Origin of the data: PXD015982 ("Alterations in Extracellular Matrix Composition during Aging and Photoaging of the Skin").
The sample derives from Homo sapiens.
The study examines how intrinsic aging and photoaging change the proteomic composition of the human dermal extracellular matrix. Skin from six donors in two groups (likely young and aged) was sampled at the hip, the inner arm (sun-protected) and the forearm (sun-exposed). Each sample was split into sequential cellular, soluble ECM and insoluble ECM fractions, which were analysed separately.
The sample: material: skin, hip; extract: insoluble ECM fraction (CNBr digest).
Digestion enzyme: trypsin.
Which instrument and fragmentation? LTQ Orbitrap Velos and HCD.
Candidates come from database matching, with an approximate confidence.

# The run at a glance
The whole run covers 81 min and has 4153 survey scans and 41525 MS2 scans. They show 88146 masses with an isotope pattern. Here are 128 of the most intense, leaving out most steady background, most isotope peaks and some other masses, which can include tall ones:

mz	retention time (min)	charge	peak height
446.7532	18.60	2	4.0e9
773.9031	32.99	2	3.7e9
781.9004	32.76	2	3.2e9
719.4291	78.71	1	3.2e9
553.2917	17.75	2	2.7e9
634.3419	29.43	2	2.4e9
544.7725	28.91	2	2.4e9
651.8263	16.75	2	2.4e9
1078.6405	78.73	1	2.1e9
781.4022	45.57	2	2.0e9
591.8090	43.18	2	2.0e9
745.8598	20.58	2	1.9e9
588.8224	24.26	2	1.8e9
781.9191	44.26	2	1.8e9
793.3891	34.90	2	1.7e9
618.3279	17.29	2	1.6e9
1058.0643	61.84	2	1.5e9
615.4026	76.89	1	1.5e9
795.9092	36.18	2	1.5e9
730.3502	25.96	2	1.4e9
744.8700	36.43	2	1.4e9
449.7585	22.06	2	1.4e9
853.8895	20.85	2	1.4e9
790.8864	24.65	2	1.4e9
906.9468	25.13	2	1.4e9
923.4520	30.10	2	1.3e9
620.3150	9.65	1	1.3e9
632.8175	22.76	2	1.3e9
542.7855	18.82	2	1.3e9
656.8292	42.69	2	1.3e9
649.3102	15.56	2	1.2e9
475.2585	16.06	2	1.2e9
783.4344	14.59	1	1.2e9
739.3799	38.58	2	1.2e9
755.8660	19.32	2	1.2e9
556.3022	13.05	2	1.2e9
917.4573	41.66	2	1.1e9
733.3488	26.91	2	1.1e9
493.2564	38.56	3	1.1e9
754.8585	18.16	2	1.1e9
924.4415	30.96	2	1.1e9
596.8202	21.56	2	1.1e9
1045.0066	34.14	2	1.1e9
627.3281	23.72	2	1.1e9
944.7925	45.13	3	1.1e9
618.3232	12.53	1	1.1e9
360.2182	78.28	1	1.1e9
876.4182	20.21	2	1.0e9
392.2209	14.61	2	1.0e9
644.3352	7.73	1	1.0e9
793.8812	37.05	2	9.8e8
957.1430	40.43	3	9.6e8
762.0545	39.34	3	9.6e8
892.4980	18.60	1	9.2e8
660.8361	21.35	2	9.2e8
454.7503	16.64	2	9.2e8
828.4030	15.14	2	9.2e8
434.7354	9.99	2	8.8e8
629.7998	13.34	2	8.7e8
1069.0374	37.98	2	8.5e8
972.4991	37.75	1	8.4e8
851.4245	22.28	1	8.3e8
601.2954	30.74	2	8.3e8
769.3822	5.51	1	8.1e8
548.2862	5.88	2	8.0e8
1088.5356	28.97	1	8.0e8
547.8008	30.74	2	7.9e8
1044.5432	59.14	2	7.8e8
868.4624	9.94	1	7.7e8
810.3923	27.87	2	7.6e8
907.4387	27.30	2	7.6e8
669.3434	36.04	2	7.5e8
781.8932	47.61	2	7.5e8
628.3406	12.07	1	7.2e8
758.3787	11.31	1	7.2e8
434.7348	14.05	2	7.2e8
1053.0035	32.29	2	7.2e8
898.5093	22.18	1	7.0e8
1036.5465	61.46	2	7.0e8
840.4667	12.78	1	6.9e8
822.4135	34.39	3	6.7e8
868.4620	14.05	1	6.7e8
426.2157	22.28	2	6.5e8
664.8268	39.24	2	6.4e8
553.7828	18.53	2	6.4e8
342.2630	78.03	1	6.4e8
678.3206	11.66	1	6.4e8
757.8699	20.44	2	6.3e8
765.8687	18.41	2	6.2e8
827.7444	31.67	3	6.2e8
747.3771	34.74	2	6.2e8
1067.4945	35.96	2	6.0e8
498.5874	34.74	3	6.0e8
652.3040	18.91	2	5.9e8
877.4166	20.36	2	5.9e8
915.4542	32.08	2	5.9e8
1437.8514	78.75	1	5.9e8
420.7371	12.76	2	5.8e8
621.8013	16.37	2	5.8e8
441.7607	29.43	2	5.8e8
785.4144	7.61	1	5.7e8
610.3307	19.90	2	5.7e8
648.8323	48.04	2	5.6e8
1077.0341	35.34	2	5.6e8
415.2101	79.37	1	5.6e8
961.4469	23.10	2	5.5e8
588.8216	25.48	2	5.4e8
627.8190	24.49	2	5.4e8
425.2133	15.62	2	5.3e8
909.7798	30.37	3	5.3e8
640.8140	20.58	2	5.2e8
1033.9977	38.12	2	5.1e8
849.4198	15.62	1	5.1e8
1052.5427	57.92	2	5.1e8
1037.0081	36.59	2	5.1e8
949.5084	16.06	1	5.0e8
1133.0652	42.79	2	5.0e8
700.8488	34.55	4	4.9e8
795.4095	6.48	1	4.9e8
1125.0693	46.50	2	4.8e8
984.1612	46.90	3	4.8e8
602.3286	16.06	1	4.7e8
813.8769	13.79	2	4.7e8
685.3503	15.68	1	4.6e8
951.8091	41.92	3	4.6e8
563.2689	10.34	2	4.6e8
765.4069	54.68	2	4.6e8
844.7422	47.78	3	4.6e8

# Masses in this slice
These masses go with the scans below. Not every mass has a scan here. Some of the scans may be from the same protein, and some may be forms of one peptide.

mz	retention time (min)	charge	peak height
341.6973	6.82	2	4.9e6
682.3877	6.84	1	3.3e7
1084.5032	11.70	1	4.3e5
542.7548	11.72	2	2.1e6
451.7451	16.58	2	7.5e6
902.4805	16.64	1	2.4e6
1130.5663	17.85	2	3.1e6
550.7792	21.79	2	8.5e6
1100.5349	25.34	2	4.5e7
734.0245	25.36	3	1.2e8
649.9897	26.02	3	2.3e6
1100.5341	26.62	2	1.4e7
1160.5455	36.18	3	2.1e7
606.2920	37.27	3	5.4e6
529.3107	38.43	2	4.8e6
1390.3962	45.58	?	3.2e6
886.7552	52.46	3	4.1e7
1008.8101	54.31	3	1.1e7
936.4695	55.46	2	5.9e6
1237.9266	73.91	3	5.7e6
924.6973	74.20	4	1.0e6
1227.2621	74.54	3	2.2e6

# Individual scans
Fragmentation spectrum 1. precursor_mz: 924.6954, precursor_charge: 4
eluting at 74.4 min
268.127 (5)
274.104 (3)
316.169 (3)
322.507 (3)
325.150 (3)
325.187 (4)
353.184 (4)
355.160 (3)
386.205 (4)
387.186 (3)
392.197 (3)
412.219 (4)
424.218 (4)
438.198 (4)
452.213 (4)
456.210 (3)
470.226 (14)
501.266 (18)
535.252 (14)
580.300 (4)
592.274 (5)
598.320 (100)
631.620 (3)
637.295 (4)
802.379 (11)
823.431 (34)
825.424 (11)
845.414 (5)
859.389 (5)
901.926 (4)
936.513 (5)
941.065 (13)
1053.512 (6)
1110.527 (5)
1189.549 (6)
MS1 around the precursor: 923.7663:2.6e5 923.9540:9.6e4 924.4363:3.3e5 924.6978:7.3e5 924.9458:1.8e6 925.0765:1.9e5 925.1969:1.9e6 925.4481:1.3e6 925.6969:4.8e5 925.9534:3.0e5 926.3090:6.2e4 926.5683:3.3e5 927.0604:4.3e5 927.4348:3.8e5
Peptide candidates: {"TGDAGPVGP(ox)P(ox)GPPGP(ox)PGPPGPPSAGFDFSFLPQPPQEK": 0.15, "TGDAGPVGP(ox)PGPP(ox)GP(ox)PGPPGPPSAGFDFSFLPQPPQEK": 0.15}
Annotated peaks (first sequence): [(501.266, "y4"), (598.320, "y5"), (823.431, "y7"), (412.219, "y7++"), (936.513, "y8"), (274.104, "b3"), (1189.549, "b14"), (386.205, "y3-H2O"), (387.186, "y3-NH3"), (845.414, "y15-H2O++"), (637.295, "b8-H2O"), (268.127, "P(ox)GP internal"), (325.150, "GP(ox)PG internal"), (325.187, "AGPV internal"), (353.184, "PPSA internal"), (355.160, "PQE internal"), (452.213, "PPQE internal"), (535.252, "P(ox)P(ox)GPPG internal")]

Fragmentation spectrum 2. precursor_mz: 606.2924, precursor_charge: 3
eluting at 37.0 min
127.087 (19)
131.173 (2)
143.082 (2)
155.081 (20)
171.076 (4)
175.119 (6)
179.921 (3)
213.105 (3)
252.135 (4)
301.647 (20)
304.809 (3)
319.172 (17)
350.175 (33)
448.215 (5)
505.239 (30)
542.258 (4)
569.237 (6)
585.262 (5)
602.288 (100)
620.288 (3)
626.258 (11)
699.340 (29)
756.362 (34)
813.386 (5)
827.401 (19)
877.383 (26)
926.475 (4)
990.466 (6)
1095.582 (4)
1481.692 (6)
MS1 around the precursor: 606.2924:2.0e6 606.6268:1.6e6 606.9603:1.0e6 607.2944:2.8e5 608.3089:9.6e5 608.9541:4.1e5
Peptide candidates: {"GPP(ox)GPM(ox)GPPGLAGPPGESGR": 0.35, "GPP(ox)GP(ox)MGPPGLAGPPGESGR": 0.15, "GPPGP(ox)M(ox)GPPGLAGPPGESGR": 0.10, "GP(ox)P(ox)GPMGPPGLAGPPGESGR": 0.10}
Annotated peaks (first sequence): [(175.119, "y1"), (319.172, "y3"), (448.215, "y4"), (505.239, "y5"), (602.288, "y6"), (301.647, "y6++"), (699.340, "y7"), (350.175, "y7++"), (756.362, "y8"), (827.401, "y9"), (155.081, "b2"), (569.237, "b6"), (626.258, "b7"), (877.383, "b10"), (990.466, "b11"), (585.262, "y6-NH3"), (813.386, "b10-CH4SO"), (926.475, "b11-CH4SO"), (127.087, "a2"), (143.082, "P(ox)G-CO internal"), (171.076, "P(ox)G internal"), (252.135, "GPP internal")]

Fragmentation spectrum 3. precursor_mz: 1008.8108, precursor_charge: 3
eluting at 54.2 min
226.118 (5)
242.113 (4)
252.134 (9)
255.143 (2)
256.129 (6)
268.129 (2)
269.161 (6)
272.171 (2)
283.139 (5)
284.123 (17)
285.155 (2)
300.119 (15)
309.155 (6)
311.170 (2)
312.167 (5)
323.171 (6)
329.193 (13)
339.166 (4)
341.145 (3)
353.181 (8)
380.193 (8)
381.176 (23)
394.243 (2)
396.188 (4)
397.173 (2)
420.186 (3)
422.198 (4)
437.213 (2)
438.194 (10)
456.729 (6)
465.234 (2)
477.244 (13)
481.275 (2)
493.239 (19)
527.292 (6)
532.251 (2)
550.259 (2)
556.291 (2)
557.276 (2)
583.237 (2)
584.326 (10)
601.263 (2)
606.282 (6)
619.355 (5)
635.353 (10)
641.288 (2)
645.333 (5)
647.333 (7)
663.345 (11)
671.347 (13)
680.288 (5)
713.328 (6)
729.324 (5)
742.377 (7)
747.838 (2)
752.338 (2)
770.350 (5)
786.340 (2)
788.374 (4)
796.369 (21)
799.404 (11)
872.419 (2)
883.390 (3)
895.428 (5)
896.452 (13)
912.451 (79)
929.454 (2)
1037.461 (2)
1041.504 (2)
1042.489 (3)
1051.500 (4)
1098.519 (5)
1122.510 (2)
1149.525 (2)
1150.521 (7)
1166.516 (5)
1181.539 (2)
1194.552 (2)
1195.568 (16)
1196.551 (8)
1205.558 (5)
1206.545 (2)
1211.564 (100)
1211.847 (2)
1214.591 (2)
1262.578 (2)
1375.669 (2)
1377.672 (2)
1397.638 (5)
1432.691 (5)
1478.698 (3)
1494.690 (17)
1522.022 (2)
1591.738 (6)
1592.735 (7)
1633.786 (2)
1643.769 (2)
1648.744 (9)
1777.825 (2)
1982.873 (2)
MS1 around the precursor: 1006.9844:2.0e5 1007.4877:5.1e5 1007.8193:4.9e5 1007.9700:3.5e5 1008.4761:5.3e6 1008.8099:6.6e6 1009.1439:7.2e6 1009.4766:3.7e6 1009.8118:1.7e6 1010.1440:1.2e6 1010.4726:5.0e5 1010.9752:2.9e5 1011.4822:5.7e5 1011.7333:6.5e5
Peptide candidates: {"GPPGP(ox)AGAPGPQGFQGNPGEPGEPGVSGPMGPR picked at isotope +1": 0.15, "GPP(ox)GPAGAPGPQGFQGNPGEPGEPGVSGPMGPR picked at isotope +1": 0.10}
Annotated peaks (first sequence): [(272.171, "y2"), (329.193, "y3"), (557.276, "y5"), (252.134, "b3"), (309.155, "b4"), (422.198, "b5"), (493.239, "b6"), (550.259, "b7"), (872.419, "b11"), (255.143, "y2-NH3"), (312.167, "y3-NH3"), (752.338, "y16-NH3++"), (532.251, "b7-H2O")]

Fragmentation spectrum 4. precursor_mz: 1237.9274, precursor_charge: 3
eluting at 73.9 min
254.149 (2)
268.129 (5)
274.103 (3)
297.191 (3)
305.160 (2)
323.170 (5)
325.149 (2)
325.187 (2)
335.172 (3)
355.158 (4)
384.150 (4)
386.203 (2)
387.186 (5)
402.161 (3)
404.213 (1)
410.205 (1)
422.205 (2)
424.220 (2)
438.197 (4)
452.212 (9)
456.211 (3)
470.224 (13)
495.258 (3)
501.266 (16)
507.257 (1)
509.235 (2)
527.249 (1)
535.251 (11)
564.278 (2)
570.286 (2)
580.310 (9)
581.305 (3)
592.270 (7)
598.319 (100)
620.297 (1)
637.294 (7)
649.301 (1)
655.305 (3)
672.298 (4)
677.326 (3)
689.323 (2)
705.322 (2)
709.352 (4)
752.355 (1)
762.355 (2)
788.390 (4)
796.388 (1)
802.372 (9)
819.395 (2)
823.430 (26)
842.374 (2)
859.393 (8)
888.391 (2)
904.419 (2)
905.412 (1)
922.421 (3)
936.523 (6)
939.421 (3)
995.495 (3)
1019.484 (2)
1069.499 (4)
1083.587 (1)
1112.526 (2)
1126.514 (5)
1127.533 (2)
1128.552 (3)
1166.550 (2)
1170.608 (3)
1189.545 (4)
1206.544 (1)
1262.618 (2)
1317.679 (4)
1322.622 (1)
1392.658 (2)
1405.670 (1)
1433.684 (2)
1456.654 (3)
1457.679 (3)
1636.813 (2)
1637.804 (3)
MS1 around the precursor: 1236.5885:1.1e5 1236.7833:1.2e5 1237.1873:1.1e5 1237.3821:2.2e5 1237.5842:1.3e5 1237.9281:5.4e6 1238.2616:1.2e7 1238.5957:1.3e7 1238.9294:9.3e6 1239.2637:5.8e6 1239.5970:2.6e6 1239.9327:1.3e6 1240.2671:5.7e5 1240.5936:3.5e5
Peptide candidates: {"TGDAGPVGPP(ox)GPP(ox)GPP(ox)GPP(ox)GPPSAGFDFSFLPQPPQEK": 0.30}
Annotated peaks: [(404.213, "y3"), (501.266, "y4"), (598.319, "y5"), (823.430, "y7"), (1083.587, "y9"), (1170.608, "y10"), (1317.679, "y11"), (1636.813, "y14"), (1128.552, "y21++"), (274.103, "b3"), (402.161, "b5"), (655.305, "b8"), (752.355, "b9"), (922.421, "b11"), (1019.484, "b12"), (1189.545, "b14"), (1456.654, "b17"), (386.203, "y3-H2O"), (387.186, "y3-NH3"), (580.310, "y5-H2O"), (709.352, "y6-NH3"), (384.150, "b5-H2O"), (637.294, "b8-H2O"), (904.419, "b11-H2O"), (254.149, "GPV internal"), (268.129, "GPP(ox) internal"), (323.170, "PQP internal"), (325.149, "GPP(ox)G internal"), (325.187, "AGPV internal"), (355.158, "PQE internal"), (410.205, "PPSAG internal"), (438.197, "P(ox)GPP(ox)G internal"), (452.212, "PPQE internal"), (495.258, "FSFL internal"), (535.251, "PP(ox)GPP(ox)G internal"), (677.326, "PQPPQE internal"), (1637.804, "y14 M+1")]

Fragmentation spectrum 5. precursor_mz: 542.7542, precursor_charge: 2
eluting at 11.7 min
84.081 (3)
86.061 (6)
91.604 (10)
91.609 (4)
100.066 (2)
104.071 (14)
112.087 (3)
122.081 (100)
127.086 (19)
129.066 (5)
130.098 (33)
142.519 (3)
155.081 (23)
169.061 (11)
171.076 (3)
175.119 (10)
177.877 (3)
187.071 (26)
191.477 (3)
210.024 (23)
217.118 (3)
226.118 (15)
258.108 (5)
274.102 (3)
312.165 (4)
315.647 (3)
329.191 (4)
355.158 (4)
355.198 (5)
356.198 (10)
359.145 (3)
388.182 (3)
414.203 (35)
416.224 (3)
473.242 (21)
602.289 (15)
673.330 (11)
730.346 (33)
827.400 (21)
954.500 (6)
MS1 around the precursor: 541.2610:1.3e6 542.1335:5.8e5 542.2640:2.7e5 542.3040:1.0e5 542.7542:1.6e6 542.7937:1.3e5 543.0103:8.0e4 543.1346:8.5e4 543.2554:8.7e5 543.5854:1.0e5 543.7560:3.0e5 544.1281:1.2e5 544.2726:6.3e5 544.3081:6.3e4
Peptide candidates: {"EGAPGAEGSPGR": 0.99}
Annotated peaks: [(175.119, "y1"), (329.191, "y3"), (416.224, "y4"), (473.242, "y5"), (602.289, "y6"), (673.330, "y7"), (730.346, "y8"), (827.400, "y9"), (414.203, "y9++"), (187.071, "b2"), (258.108, "b3"), (355.158, "b4"), (312.165, "y3-NH3"), (169.061, "b2-H2O"), (127.086, "PG-CO internal"), (129.066, "GA internal"), (155.081, "PG internal"), (226.118, "GAP internal"), (274.102, "EGS internal"), (112.087, "immonium R-NH3")]

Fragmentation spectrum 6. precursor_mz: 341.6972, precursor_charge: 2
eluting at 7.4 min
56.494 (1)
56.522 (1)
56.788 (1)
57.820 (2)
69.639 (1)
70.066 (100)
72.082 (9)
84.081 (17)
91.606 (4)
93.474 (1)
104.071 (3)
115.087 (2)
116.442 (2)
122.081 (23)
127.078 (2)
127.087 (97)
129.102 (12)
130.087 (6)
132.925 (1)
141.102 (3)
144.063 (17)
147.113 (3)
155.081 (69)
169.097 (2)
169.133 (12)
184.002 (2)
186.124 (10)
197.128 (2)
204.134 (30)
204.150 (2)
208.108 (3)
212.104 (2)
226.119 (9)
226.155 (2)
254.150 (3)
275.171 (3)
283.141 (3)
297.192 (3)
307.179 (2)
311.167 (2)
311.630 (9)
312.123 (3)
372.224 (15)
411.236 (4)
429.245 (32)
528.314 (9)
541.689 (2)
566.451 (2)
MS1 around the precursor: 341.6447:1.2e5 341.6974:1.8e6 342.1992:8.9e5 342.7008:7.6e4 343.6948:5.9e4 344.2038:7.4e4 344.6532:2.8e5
Peptide candidates: {"GPVGPAGK": 0.99}
Annotated peaks: [(147.113, "y1"), (204.134, "y2"), (275.171, "y3"), (372.224, "y4"), (429.245, "y5"), (528.314, "y6"), (155.081, "b2"), (254.150, "b3"), (311.167, "b4"), (129.102, "y1-H2O"), (130.087, "y1-NH3"), (186.124, "y2-H2O"), (127.087, "a2"), (226.155, "a3"), (141.102, "PA-CO internal"), (169.097, "PA internal"), (169.133, "PV-CO internal"), (197.128, "PV internal"), (226.119, "GPA internal"), (283.141, "GPAG internal"), (70.066, "immonium P"), (72.082, "immonium V"), (84.081, "immonium K-NH3")]

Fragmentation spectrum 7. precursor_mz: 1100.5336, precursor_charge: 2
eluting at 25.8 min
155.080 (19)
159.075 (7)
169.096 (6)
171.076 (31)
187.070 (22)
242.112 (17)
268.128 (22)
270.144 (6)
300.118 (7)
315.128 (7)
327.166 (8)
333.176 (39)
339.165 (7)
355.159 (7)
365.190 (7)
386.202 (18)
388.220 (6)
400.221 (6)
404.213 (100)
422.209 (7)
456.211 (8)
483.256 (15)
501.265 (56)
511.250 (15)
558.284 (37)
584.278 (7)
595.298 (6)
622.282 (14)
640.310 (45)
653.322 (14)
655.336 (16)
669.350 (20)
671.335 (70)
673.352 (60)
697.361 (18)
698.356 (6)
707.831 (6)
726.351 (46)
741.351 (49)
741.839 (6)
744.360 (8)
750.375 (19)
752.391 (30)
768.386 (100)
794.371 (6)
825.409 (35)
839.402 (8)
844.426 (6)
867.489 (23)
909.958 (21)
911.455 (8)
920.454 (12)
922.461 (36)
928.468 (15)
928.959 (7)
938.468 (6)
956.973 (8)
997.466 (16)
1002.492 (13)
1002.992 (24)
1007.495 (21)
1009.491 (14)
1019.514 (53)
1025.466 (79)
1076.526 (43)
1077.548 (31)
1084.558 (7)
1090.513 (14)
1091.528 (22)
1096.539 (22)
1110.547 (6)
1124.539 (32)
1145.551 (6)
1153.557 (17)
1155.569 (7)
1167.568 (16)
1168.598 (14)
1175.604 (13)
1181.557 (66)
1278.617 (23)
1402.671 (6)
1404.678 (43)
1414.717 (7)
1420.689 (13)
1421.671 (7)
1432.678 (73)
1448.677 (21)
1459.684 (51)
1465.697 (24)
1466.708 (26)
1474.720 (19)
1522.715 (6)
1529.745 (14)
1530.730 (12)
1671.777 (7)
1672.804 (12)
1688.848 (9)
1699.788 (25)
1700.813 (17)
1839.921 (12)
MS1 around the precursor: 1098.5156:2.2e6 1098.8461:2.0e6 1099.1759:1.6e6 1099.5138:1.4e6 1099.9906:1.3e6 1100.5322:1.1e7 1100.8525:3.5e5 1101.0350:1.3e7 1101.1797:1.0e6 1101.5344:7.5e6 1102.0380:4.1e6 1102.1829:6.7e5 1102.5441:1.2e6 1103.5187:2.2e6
Peptide candidates: {"GETGPAGRP(ox)GEVGPPGPP(ox)GPAGEK": 0.85}
Annotated peaks: [(333.176, "y3"), (404.213, "y4"), (501.265, "y5"), (558.284, "y6"), (671.335, "y7"), (768.386, "y8"), (825.409, "y9"), (922.461, "y10"), (1019.514, "y11"), (1076.526, "y12"), (1175.604, "y13"), (1474.720, "y16"), (844.426, "y18++"), (928.468, "y20++"), (956.973, "y21++"), (1007.495, "y22++"), (187.070, "b2"), (726.351, "b8"), (839.402, "b9"), (1025.466, "b11"), (1124.539, "b12"), (1181.557, "b13"), (1278.617, "b14"), (1432.678, "b16"), (1529.745, "b17"), (1699.788, "b19"), (386.202, "y4-H2O"), (483.256, "y5-H2O"), (653.322, "y7-H2O"), (750.375, "y8-H2O"), (1002.492, "y11-NH3"), (707.831, "b16-H2O++"), (159.075, "a2"), (698.356, "a8"), (997.466, "a11"), (1096.539, "a12"), (1153.557, "a13"), (1404.678, "a16"), (1091.528, "p-H2O++"), (155.080, "GP internal"), (169.096, "PA internal"), (171.076, "P(ox)G internal"), (268.128, "GPP(ox) internal"), (300.118, "P(ox)GE internal"), (327.166, "TGPA internal"), (339.165, "P(ox)GPA internal"), (355.159, "PAGE internal"), (456.211, "P(ox)GEVG internal")]

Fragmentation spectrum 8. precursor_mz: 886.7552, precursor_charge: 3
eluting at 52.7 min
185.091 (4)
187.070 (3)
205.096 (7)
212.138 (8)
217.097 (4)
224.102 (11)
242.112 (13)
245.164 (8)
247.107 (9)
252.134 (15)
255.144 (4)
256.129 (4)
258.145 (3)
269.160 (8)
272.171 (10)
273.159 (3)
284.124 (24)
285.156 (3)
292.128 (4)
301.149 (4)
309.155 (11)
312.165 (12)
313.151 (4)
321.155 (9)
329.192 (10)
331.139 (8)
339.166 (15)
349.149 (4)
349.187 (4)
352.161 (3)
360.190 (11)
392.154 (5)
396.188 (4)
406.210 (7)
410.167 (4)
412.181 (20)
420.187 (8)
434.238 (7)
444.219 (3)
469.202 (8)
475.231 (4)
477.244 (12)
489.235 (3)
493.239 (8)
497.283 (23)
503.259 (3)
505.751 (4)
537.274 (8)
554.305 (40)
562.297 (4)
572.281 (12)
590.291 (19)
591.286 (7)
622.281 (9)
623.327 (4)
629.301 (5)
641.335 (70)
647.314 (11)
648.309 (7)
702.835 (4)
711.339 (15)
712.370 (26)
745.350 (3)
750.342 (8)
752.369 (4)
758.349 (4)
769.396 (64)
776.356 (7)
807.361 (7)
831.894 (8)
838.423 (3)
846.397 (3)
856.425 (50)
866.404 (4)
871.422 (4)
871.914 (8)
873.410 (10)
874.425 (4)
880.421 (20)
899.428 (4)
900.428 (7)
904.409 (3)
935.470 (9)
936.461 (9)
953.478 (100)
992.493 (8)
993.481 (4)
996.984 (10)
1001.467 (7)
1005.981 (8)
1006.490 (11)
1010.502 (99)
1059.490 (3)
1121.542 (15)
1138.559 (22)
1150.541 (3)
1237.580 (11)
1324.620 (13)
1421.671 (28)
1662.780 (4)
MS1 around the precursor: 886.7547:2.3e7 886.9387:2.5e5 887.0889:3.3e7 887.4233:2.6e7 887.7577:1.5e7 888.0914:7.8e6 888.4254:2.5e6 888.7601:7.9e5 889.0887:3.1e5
Peptide candidates: none found

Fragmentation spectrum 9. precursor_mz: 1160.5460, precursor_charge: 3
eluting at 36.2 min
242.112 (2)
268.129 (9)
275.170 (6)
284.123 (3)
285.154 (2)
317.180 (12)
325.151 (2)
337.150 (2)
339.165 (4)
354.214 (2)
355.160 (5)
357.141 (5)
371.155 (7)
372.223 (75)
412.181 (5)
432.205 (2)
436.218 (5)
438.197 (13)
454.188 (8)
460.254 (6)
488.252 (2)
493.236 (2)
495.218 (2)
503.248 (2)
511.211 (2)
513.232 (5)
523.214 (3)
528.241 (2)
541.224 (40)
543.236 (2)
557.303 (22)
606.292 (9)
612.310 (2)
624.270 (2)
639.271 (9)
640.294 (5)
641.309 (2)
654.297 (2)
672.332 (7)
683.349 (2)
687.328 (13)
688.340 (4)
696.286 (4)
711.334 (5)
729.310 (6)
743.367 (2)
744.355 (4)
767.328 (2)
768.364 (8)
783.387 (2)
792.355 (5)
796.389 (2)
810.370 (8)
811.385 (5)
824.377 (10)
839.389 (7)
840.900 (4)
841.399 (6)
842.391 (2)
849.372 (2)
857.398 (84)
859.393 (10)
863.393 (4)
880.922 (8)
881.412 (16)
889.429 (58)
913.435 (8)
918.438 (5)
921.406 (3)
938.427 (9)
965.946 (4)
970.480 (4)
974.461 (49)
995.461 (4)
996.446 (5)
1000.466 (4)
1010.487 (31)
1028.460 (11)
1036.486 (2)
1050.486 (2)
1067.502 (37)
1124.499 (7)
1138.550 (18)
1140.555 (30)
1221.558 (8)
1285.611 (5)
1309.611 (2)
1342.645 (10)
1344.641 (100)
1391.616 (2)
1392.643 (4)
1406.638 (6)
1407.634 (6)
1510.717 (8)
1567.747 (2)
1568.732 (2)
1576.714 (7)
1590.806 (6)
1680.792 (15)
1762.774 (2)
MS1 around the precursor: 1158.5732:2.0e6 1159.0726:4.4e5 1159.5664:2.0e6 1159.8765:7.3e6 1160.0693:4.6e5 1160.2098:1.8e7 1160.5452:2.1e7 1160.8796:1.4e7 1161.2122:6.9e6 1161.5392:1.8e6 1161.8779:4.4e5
Peptide candidates: {"GPP(ox)GPMGPPGLAGPPGESGREGAPGAEGSPGRDGSPGAK picked at isotope +1": 0.45}
Annotated peaks: [(275.170, "y3"), (372.223, "y4"), (1285.611, "y14"), (1342.645, "y15"), (1510.717, "y17"), (1567.747, "y18"), (1140.555, "y25++"), (1309.611, "y29++"), (268.129, "b3"), (325.151, "b4"), (974.461, "b11"), (354.214, "y4-H2O"), (1010.487, "y11-H2O"), (1067.502, "y12-H2O"), (711.334, "y16-H2O++"), (918.438, "y20-NH3++"), (1568.732, "y35-H2O++"), (242.112, "GSP internal"), (284.123, "PGE internal"), (355.160, "EGAP internal"), (357.141, "DGSP internal"), (371.155, "PGES internal"), (412.181, "PGAEG internal")]

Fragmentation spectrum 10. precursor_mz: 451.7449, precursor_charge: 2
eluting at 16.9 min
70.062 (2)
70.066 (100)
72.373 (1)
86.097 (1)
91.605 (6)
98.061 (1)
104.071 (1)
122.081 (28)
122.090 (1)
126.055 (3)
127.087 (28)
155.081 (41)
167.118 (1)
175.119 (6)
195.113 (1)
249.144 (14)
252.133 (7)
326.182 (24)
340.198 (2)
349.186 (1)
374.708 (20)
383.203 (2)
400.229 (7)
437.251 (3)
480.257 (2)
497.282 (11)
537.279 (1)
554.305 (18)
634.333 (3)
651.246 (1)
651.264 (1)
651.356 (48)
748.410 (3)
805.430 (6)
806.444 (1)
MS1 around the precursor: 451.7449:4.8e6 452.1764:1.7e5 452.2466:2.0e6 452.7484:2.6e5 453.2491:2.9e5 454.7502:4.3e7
Peptide candidates: {"PGPPGPPGAR": 0.90, "GPPPHELR": 0.05}
Annotated peaks (first sequence): [(175.119, "y1"), (400.229, "y4"), (497.282, "y5"), (249.144, "y5++"), (554.305, "y6"), (651.356, "y7"), (326.182, "y7++"), (748.410, "y8"), (374.708, "y8++"), (805.430, "y9"), (155.081, "b2"), (252.133, "b3"), (349.186, "b4"), (383.203, "y4-NH3"), (480.257, "y5-NH3"), (537.279, "y6-NH3"), (634.333, "y7-NH3"), (127.087, "a2"), (167.118, "PP-CO internal"), (195.113, "PP internal"), (70.066, "immonium P")]

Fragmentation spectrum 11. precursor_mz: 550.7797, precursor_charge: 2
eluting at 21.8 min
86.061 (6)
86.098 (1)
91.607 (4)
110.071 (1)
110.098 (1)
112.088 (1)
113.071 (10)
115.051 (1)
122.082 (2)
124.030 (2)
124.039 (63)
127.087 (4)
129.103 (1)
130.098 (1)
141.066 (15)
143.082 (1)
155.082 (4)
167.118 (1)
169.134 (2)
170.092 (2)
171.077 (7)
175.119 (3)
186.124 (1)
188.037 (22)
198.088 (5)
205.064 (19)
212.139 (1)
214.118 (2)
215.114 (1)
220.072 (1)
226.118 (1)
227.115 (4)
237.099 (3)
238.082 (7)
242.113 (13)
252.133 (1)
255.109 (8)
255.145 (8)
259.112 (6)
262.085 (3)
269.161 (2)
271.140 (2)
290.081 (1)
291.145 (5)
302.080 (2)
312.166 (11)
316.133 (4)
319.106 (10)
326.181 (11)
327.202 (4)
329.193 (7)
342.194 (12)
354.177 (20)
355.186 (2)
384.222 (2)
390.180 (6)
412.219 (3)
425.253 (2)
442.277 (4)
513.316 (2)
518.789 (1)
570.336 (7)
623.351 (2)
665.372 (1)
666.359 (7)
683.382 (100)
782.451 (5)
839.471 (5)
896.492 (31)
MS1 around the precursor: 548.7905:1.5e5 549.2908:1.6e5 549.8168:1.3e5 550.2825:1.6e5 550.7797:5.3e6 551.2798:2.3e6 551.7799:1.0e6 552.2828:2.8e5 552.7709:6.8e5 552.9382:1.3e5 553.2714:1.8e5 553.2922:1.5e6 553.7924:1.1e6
Peptide candidates: {"GM(ox)GGVP(ox)GALGPR": 0.90}
Annotated peaks: [(175.119, "y1"), (329.193, "y3"), (442.277, "y4"), (513.316, "y5"), (570.336, "y6"), (683.382, "y7"), (342.194, "y7++"), (782.451, "y8"), (839.471, "y9"), (896.492, "y10"), (205.064, "b2"), (262.085, "b3"), (319.106, "b4"), (255.145, "y2-NH3"), (312.166, "y3-NH3"), (425.253, "y4-NH3"), (666.359, "y7-NH3"), (141.066, "b2-CH4SO"), (198.088, "b3-CH4SO"), (255.109, "b4-CH4SO"), (354.177, "b5-CH4SO"), (115.051, "GG internal"), (127.087, "GP-CO internal"), (143.082, "P(ox)G-CO internal"), (155.082, "GP internal"), (171.077, "P(ox)G internal"), (214.118, "GGV internal"), (242.113, "P(ox)GA internal"), (412.219, "P(ox)GALG internal"), (86.098, "immonium L/I"), (112.088, "immonium R-NH3")]

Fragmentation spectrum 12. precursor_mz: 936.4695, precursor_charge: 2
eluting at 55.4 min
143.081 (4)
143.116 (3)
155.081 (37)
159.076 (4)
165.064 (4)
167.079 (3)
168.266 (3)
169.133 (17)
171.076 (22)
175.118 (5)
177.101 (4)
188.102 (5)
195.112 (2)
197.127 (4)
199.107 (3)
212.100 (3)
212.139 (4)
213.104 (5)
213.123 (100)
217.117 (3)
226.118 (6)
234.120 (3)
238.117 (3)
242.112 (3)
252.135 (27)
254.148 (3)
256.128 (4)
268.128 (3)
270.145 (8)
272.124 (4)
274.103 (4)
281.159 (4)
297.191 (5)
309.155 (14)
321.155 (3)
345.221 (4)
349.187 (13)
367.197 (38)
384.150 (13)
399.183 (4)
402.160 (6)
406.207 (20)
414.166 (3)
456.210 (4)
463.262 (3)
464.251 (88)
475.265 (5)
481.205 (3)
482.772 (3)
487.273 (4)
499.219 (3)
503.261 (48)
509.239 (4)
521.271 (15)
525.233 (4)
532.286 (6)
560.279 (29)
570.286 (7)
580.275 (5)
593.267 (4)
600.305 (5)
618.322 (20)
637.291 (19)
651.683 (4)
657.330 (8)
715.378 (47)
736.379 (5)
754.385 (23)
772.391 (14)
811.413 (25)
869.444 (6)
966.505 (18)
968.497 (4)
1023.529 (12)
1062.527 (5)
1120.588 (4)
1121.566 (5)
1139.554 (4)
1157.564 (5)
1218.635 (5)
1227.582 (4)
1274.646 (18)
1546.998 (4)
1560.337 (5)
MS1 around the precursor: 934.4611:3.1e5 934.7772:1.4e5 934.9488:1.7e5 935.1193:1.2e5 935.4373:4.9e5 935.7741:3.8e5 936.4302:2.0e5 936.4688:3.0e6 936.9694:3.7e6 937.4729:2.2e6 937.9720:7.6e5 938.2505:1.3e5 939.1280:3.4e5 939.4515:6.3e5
Peptide candidates: {"TGDAGPVGPPGPPGPPGPPGPP": 0.99}
Annotated peaks: [(213.123, "y2"), (270.145, "y3"), (367.197, "y4"), (464.251, "y5"), (521.271, "y6"), (618.322, "y7"), (715.378, "y8"), (772.391, "y9"), (869.444, "y10"), (966.505, "y11"), (1023.529, "y12"), (1120.588, "y13"), (1274.646, "y15"), (159.076, "b2"), (274.103, "b3"), (402.160, "b5"), (499.219, "b6"), (1157.564, "b14"), (195.112, "y2-H2O"), (252.135, "y3-H2O"), (349.187, "y4-H2O"), (384.150, "b5-H2O"), (481.205, "b6-H2O"), (580.275, "b7-H2O"), (637.291, "b8-H2O"), (1139.554, "b14-H2O"), (155.081, "GP internal"), (169.133, "PV-CO internal"), (197.127, "PV internal"), (226.118, "AGP internal"), (254.148, "GPV internal"), (309.155, "GPPG internal"), (406.207, "PGPPG internal"), (503.261, "PPGPPG internal")]

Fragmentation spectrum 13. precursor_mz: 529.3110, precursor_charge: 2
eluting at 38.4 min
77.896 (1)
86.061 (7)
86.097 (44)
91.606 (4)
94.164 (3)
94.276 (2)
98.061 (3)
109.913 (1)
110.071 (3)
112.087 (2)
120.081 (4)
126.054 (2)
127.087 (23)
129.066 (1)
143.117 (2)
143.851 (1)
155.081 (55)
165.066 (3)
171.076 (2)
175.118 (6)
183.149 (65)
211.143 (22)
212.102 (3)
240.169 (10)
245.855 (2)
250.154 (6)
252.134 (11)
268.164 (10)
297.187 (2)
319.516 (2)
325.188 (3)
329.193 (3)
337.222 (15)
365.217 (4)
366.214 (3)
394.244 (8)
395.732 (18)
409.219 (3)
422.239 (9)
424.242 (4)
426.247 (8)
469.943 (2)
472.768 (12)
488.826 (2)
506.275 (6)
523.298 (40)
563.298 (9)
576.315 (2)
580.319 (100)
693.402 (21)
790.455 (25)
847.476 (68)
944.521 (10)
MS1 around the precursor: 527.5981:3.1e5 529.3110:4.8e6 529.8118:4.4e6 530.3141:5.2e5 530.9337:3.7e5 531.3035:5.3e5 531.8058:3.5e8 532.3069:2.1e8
Peptide candidates: {"IPGPIGPPGPR": 0.50, "LPGPIGPPGPR": 0.50}
Annotated peaks (first sequence): [(175.118, "y1"), (329.193, "y3"), (426.247, "y4"), (523.298, "y5"), (580.319, "y6"), (693.402, "y7"), (790.455, "y8"), (395.732, "y8++"), (847.476, "y9"), (424.242, "y9++"), (944.521, "y10"), (472.768, "y10++"), (211.143, "b2"), (268.164, "b3"), (365.217, "b4"), (409.219, "y4-NH3"), (506.275, "y5-NH3"), (563.298, "y6-NH3"), (250.154, "b3-H2O"), (183.149, "a2"), (240.169, "a3"), (337.222, "a4"), (127.087, "PG-CO internal"), (155.081, "PG internal"), (252.134, "PGP internal"), (325.188, "GPIG internal"), (422.239, "PGPIG internal"), (86.097, "immonium L/I"), (112.087, "immonium R-NH3")]

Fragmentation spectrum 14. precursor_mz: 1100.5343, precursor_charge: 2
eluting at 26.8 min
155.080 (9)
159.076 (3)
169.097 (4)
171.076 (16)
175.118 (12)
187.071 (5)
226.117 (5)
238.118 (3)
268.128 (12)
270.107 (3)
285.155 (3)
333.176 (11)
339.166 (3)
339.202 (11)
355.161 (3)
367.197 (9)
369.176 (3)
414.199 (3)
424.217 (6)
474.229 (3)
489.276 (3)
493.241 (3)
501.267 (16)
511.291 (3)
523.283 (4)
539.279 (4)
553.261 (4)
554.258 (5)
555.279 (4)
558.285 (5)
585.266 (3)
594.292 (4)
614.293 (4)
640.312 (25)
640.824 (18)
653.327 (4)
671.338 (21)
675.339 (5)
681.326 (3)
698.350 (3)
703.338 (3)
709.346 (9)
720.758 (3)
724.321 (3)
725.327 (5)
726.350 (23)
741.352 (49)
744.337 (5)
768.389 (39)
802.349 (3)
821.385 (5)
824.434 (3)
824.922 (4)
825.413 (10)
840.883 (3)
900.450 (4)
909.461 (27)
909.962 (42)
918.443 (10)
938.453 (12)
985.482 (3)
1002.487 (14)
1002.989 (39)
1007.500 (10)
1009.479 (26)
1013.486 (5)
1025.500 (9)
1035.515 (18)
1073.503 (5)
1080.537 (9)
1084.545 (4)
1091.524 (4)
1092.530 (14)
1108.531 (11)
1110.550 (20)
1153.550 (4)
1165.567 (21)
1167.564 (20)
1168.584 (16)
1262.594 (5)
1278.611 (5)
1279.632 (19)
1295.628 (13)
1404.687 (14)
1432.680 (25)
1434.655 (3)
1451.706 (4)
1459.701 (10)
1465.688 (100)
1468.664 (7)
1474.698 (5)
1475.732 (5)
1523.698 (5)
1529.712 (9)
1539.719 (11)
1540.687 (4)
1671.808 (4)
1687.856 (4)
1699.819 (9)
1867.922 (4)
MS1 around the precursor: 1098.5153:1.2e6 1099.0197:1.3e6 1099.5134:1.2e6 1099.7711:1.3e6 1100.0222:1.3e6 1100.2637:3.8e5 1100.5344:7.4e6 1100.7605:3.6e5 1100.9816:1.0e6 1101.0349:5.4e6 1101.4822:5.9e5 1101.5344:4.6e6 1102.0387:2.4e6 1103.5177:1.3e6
Same precursor as scan 7. A modification may sit on another residue here, which would move the fragments between the two sites. The peaks in common include scan 7's y3, y5, y6, y7, y8, y9, y16 and y22++.
Peptide candidates: {"GETGPAGRPGEVGPP(ox)GPP(ox)GPAGEK": 0.75}
Annotated peaks: [(333.176, "y3"), (501.267, "y5"), (558.285, "y6"), (671.338, "y7"), (768.389, "y8"), (825.413, "y9"), (938.453, "y10"), (1035.515, "y11"), (1092.530, "y12"), (1474.698, "y16"), (1687.856, "y18"), (1007.500, "y22++"), (187.071, "b2"), (726.350, "b8"), (1009.479, "b11"), (1108.531, "b12"), (1165.567, "b13"), (1262.594, "b14"), (1432.680, "b16"), (1529.712, "b17"), (1699.819, "b19"), (1867.922, "b21"), (653.327, "y7-H2O"), (270.107, "b3-H2O"), (159.076, "a2"), (1080.537, "a12"), (1404.687, "a16"), (1671.808, "a19"), (1091.524, "p-H2O++"), (226.117, "GPA internal"), (268.128, "GPP(ox) internal"), (339.166, "P(ox)GPA internal"), (355.161, "PAGE internal"), (367.197, "VGPP(ox) internal"), (493.241, "PP(ox)GPAG internal")]

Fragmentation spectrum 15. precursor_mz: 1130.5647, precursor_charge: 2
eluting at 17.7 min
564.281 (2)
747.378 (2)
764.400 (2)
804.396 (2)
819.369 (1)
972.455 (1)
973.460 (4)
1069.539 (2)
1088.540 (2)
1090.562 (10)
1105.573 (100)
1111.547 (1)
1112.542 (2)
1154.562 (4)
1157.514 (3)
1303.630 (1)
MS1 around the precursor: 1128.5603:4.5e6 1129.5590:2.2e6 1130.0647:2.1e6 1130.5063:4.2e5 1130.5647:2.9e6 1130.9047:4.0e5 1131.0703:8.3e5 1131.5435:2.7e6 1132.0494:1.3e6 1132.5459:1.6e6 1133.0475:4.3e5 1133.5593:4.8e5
Peptide candidates: no confident match

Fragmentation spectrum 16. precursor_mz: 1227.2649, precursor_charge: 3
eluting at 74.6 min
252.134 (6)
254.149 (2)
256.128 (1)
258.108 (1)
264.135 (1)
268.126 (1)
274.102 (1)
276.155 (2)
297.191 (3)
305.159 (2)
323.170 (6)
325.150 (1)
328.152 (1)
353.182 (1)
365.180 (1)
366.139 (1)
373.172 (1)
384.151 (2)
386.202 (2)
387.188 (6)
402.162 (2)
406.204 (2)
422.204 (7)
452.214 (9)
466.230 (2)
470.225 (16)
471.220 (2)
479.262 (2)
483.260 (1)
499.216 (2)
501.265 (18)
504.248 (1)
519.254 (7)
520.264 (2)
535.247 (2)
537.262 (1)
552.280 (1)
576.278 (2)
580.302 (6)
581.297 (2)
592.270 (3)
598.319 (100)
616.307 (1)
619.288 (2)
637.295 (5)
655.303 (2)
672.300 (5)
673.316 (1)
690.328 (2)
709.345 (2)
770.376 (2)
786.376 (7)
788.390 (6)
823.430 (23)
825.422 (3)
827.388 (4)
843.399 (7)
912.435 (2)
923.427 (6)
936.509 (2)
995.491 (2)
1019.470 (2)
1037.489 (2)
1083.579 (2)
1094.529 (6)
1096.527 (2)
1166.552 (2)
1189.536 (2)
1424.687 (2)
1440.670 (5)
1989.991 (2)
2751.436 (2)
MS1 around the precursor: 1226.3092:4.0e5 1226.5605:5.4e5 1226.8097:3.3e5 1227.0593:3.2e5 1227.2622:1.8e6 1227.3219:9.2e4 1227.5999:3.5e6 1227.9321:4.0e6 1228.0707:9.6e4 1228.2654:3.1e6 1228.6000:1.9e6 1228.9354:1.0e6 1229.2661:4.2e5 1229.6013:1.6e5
Peptide candidates: {"TGDAGPVGPP(ox)GPP(ox)GPPGPPGPPSAGFDFSFLPQPPQEK": 0.25}
Annotated peaks: [(276.155, "y2"), (501.265, "y4"), (598.319, "y5"), (823.430, "y7"), (936.509, "y8"), (1083.579, "y9"), (274.102, "b3"), (402.162, "b5"), (499.216, "b6"), (655.303, "b8"), (1019.470, "b12"), (1189.536, "b14"), (1440.670, "b17"), (386.202, "y3-H2O"), (387.188, "y3-NH3"), (483.260, "y4-H2O"), (580.302, "y5-H2O"), (581.297, "y5-NH3"), (709.345, "y6-NH3"), (384.151, "b5-H2O"), (637.295, "b8-H2O"), (471.220, "a6"), (252.134, "GPP internal"), (254.149, "GPV internal"), (256.128, "PSA internal"), (258.108, "QE internal"), (268.126, "GPP(ox) internal"), (323.170, "PQP internal"), (325.150, "GPP(ox)G internal"), (353.182, "PPSA internal"), (365.180, "PP(ox)GP internal"), (406.204, "PGPPG internal"), (422.204, "P(ox)GPPG internal"), (452.214, "PPQE internal"), (519.254, "PP(ox)GPPG internal"), (535.247, "PP(ox)GPP(ox)G internal")]

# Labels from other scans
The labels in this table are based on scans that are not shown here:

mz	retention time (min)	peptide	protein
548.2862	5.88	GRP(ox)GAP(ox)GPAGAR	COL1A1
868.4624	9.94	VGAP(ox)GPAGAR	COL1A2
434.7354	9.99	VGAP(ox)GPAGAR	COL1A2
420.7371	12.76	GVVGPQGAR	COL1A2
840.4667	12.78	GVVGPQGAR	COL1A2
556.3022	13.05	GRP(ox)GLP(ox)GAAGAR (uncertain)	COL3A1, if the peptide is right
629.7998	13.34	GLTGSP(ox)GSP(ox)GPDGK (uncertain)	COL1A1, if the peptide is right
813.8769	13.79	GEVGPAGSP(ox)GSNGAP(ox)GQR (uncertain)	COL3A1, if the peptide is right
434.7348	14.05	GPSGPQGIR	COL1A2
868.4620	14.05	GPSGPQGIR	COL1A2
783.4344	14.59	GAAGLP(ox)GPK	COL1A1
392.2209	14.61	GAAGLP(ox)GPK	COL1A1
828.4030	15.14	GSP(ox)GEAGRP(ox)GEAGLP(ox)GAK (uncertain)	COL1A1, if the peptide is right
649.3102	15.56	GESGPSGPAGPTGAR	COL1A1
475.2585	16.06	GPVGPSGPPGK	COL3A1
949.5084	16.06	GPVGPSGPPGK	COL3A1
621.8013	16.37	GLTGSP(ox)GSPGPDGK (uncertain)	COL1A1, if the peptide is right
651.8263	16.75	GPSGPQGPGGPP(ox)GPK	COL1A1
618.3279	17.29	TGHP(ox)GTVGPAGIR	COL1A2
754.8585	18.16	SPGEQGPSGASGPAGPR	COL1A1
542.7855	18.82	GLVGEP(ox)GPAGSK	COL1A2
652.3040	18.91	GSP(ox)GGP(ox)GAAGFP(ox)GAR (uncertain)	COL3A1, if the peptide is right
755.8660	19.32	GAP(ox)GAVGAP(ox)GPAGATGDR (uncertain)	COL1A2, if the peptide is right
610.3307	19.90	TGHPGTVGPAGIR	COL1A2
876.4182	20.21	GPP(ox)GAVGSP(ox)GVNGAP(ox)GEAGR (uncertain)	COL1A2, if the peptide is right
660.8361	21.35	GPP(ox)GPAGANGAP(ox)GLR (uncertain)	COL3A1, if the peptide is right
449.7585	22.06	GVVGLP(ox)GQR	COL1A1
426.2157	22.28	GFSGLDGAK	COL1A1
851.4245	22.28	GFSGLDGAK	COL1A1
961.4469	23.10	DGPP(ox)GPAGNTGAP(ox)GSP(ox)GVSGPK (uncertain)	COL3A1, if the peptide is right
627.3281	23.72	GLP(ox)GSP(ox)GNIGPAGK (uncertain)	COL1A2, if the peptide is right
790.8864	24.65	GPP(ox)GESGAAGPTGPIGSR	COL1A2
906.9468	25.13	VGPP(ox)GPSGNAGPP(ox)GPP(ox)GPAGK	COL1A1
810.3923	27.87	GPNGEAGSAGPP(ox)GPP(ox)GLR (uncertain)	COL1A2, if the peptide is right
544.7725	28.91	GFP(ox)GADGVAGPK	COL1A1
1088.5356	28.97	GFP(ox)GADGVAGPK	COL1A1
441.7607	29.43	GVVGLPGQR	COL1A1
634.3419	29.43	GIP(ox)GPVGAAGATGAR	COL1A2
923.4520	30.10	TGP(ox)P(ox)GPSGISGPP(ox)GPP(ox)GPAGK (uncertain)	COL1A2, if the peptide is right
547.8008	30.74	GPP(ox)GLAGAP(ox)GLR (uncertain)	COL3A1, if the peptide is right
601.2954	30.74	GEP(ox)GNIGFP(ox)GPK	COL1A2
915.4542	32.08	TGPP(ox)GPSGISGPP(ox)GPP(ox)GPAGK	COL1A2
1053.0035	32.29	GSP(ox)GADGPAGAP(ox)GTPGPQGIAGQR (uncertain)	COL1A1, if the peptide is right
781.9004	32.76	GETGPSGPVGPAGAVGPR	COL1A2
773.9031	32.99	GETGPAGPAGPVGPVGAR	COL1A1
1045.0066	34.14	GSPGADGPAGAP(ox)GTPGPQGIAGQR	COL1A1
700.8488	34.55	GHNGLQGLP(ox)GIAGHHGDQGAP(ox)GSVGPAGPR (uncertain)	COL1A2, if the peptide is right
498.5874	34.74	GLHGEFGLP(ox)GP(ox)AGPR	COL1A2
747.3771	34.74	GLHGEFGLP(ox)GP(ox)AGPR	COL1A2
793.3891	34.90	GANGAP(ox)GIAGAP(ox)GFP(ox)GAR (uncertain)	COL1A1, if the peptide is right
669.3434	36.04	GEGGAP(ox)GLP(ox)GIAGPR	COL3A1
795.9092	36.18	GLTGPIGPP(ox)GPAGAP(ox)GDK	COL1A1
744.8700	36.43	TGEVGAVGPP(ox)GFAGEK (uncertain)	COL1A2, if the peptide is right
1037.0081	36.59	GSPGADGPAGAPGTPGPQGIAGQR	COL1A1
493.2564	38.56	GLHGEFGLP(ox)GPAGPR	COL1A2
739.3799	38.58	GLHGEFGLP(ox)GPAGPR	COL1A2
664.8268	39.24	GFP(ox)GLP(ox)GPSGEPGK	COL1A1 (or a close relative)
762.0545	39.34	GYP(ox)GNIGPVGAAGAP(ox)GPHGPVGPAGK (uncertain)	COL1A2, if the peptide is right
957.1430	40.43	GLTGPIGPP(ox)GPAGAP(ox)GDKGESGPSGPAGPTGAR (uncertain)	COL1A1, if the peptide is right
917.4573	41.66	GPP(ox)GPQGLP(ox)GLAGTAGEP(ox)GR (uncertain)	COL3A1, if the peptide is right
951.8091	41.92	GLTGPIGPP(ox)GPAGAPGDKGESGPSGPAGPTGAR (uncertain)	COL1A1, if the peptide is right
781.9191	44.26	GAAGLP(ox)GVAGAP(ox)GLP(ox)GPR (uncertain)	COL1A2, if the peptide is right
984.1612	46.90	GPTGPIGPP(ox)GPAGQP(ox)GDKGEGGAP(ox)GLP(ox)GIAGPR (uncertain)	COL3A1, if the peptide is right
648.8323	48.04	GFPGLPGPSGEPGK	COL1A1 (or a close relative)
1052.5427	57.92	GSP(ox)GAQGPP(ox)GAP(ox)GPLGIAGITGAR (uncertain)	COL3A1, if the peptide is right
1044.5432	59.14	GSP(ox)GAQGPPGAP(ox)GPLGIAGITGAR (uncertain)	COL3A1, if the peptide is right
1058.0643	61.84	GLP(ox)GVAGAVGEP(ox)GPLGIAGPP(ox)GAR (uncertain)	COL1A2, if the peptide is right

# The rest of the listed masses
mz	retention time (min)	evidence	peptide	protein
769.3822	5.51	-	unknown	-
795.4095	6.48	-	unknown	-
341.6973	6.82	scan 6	GPVGPAGK	COL1A1 (or a close relative)
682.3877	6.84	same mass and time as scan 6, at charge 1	GPVGPAGK	COL1A1 (or a close relative)
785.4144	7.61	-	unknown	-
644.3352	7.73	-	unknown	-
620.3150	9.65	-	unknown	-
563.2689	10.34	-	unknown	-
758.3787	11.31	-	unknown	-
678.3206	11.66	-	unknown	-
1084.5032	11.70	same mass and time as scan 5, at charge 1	EGAPGAEGSPGR	COL1A1
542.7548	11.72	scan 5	EGAPGAEGSPGR	COL1A1
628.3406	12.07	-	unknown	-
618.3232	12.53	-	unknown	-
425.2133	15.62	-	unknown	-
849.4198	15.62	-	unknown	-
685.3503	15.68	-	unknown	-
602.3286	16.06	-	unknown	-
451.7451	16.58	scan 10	PGPPGPPGAR	-
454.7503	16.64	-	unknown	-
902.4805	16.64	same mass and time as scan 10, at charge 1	PGPPGPPGAR	-
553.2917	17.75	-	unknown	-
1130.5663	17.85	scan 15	unknown	-
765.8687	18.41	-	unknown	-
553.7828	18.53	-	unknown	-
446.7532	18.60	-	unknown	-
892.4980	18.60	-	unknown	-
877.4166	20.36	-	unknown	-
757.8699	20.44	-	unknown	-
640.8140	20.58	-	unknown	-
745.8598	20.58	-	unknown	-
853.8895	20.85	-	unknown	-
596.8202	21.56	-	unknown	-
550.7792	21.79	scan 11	GM(ox)GGVP(ox)GALGPR	COL8A1
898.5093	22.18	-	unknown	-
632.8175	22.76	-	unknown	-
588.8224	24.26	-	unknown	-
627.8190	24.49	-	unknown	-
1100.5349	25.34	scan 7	GETGPAGRP(ox)GEVGPPGPP(ox)GPAGEK	COL1A1
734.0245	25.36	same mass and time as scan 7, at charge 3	GETGPAGRP(ox)GEVGPPGPP(ox)GPAGEK	COL1A1
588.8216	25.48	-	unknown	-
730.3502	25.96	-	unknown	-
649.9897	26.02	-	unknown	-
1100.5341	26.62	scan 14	GETGPAGRPGEVGPP(ox)GPP(ox)GPAGEK (uncertain)	COL1A1, if the peptide is right
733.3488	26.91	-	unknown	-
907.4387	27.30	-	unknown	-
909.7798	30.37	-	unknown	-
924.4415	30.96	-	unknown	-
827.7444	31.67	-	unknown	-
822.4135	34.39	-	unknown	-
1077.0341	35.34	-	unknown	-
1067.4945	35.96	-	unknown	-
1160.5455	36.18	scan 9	GPP(ox)GPMGPPGLAGPPGESGREGAPGAEGSPGRDGSPGAK picked at isotope +1 (only a guess)	COL1A1, if the peptide is right
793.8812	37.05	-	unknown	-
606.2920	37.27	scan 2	GPP(ox)GPM(ox)GPPGLAGPPGESGR (only a guess)	COL1A1, if the peptide is right
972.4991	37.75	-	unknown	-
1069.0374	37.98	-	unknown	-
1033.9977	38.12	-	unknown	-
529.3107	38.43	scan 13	IPGPIGPPGPR (I or L uncertain)	COL1A1 (or a close relative)
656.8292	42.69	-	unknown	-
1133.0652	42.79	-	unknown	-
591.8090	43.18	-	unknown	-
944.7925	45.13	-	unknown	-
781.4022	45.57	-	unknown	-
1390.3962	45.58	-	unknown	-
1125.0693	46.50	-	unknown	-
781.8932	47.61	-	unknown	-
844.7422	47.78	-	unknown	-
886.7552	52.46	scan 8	unknown	-
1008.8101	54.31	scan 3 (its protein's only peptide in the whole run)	GPPGP(ox)AGAPGPQGFQGNPGEPGEPGVSGPMGPR picked at isotope +1 (only a guess)	COL2A1, if the peptide is right (rests on one peptide)
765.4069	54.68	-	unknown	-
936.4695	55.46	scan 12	TGDAGPVGPPGPPGPPGPPGPP	COL1A1
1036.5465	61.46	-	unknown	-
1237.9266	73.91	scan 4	TGDAGPVGPP(ox)GPP(ox)GPP(ox)GPP(ox)GPPSAGFDFSFLPQPPQEK (only a guess)	COL1A1, if the peptide is right
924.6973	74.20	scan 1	TGDAGPVGP(ox)P(ox)GPPGP(ox)PGPPGPPSAGFDFSFLPQPPQEK (only a guess)	COL1A1, if the peptide is right
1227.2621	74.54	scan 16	TGDAGPVGPP(ox)GPP(ox)GPPGPPGPPSAGFDFSFLPQPPQEK (only a guess)	COL1A1, if the peptide is right
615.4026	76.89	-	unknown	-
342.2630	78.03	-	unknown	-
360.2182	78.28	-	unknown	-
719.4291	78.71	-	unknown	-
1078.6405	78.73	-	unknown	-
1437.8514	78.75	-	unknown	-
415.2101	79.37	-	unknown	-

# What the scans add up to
- Scans 5, 6, 7, 12 and 13: 5 peptides of Collagen alpha-1(I) chain (COL1A1, P02452). These scans cover residues 911-934, 1015-1026, 1055-1062, 1158-1168 and 1171-1192 of its 1464 residues. 2 of the peptides could also come from a close relative. Scans 1, 2, 4, 9, 14 and 16 may belong here too.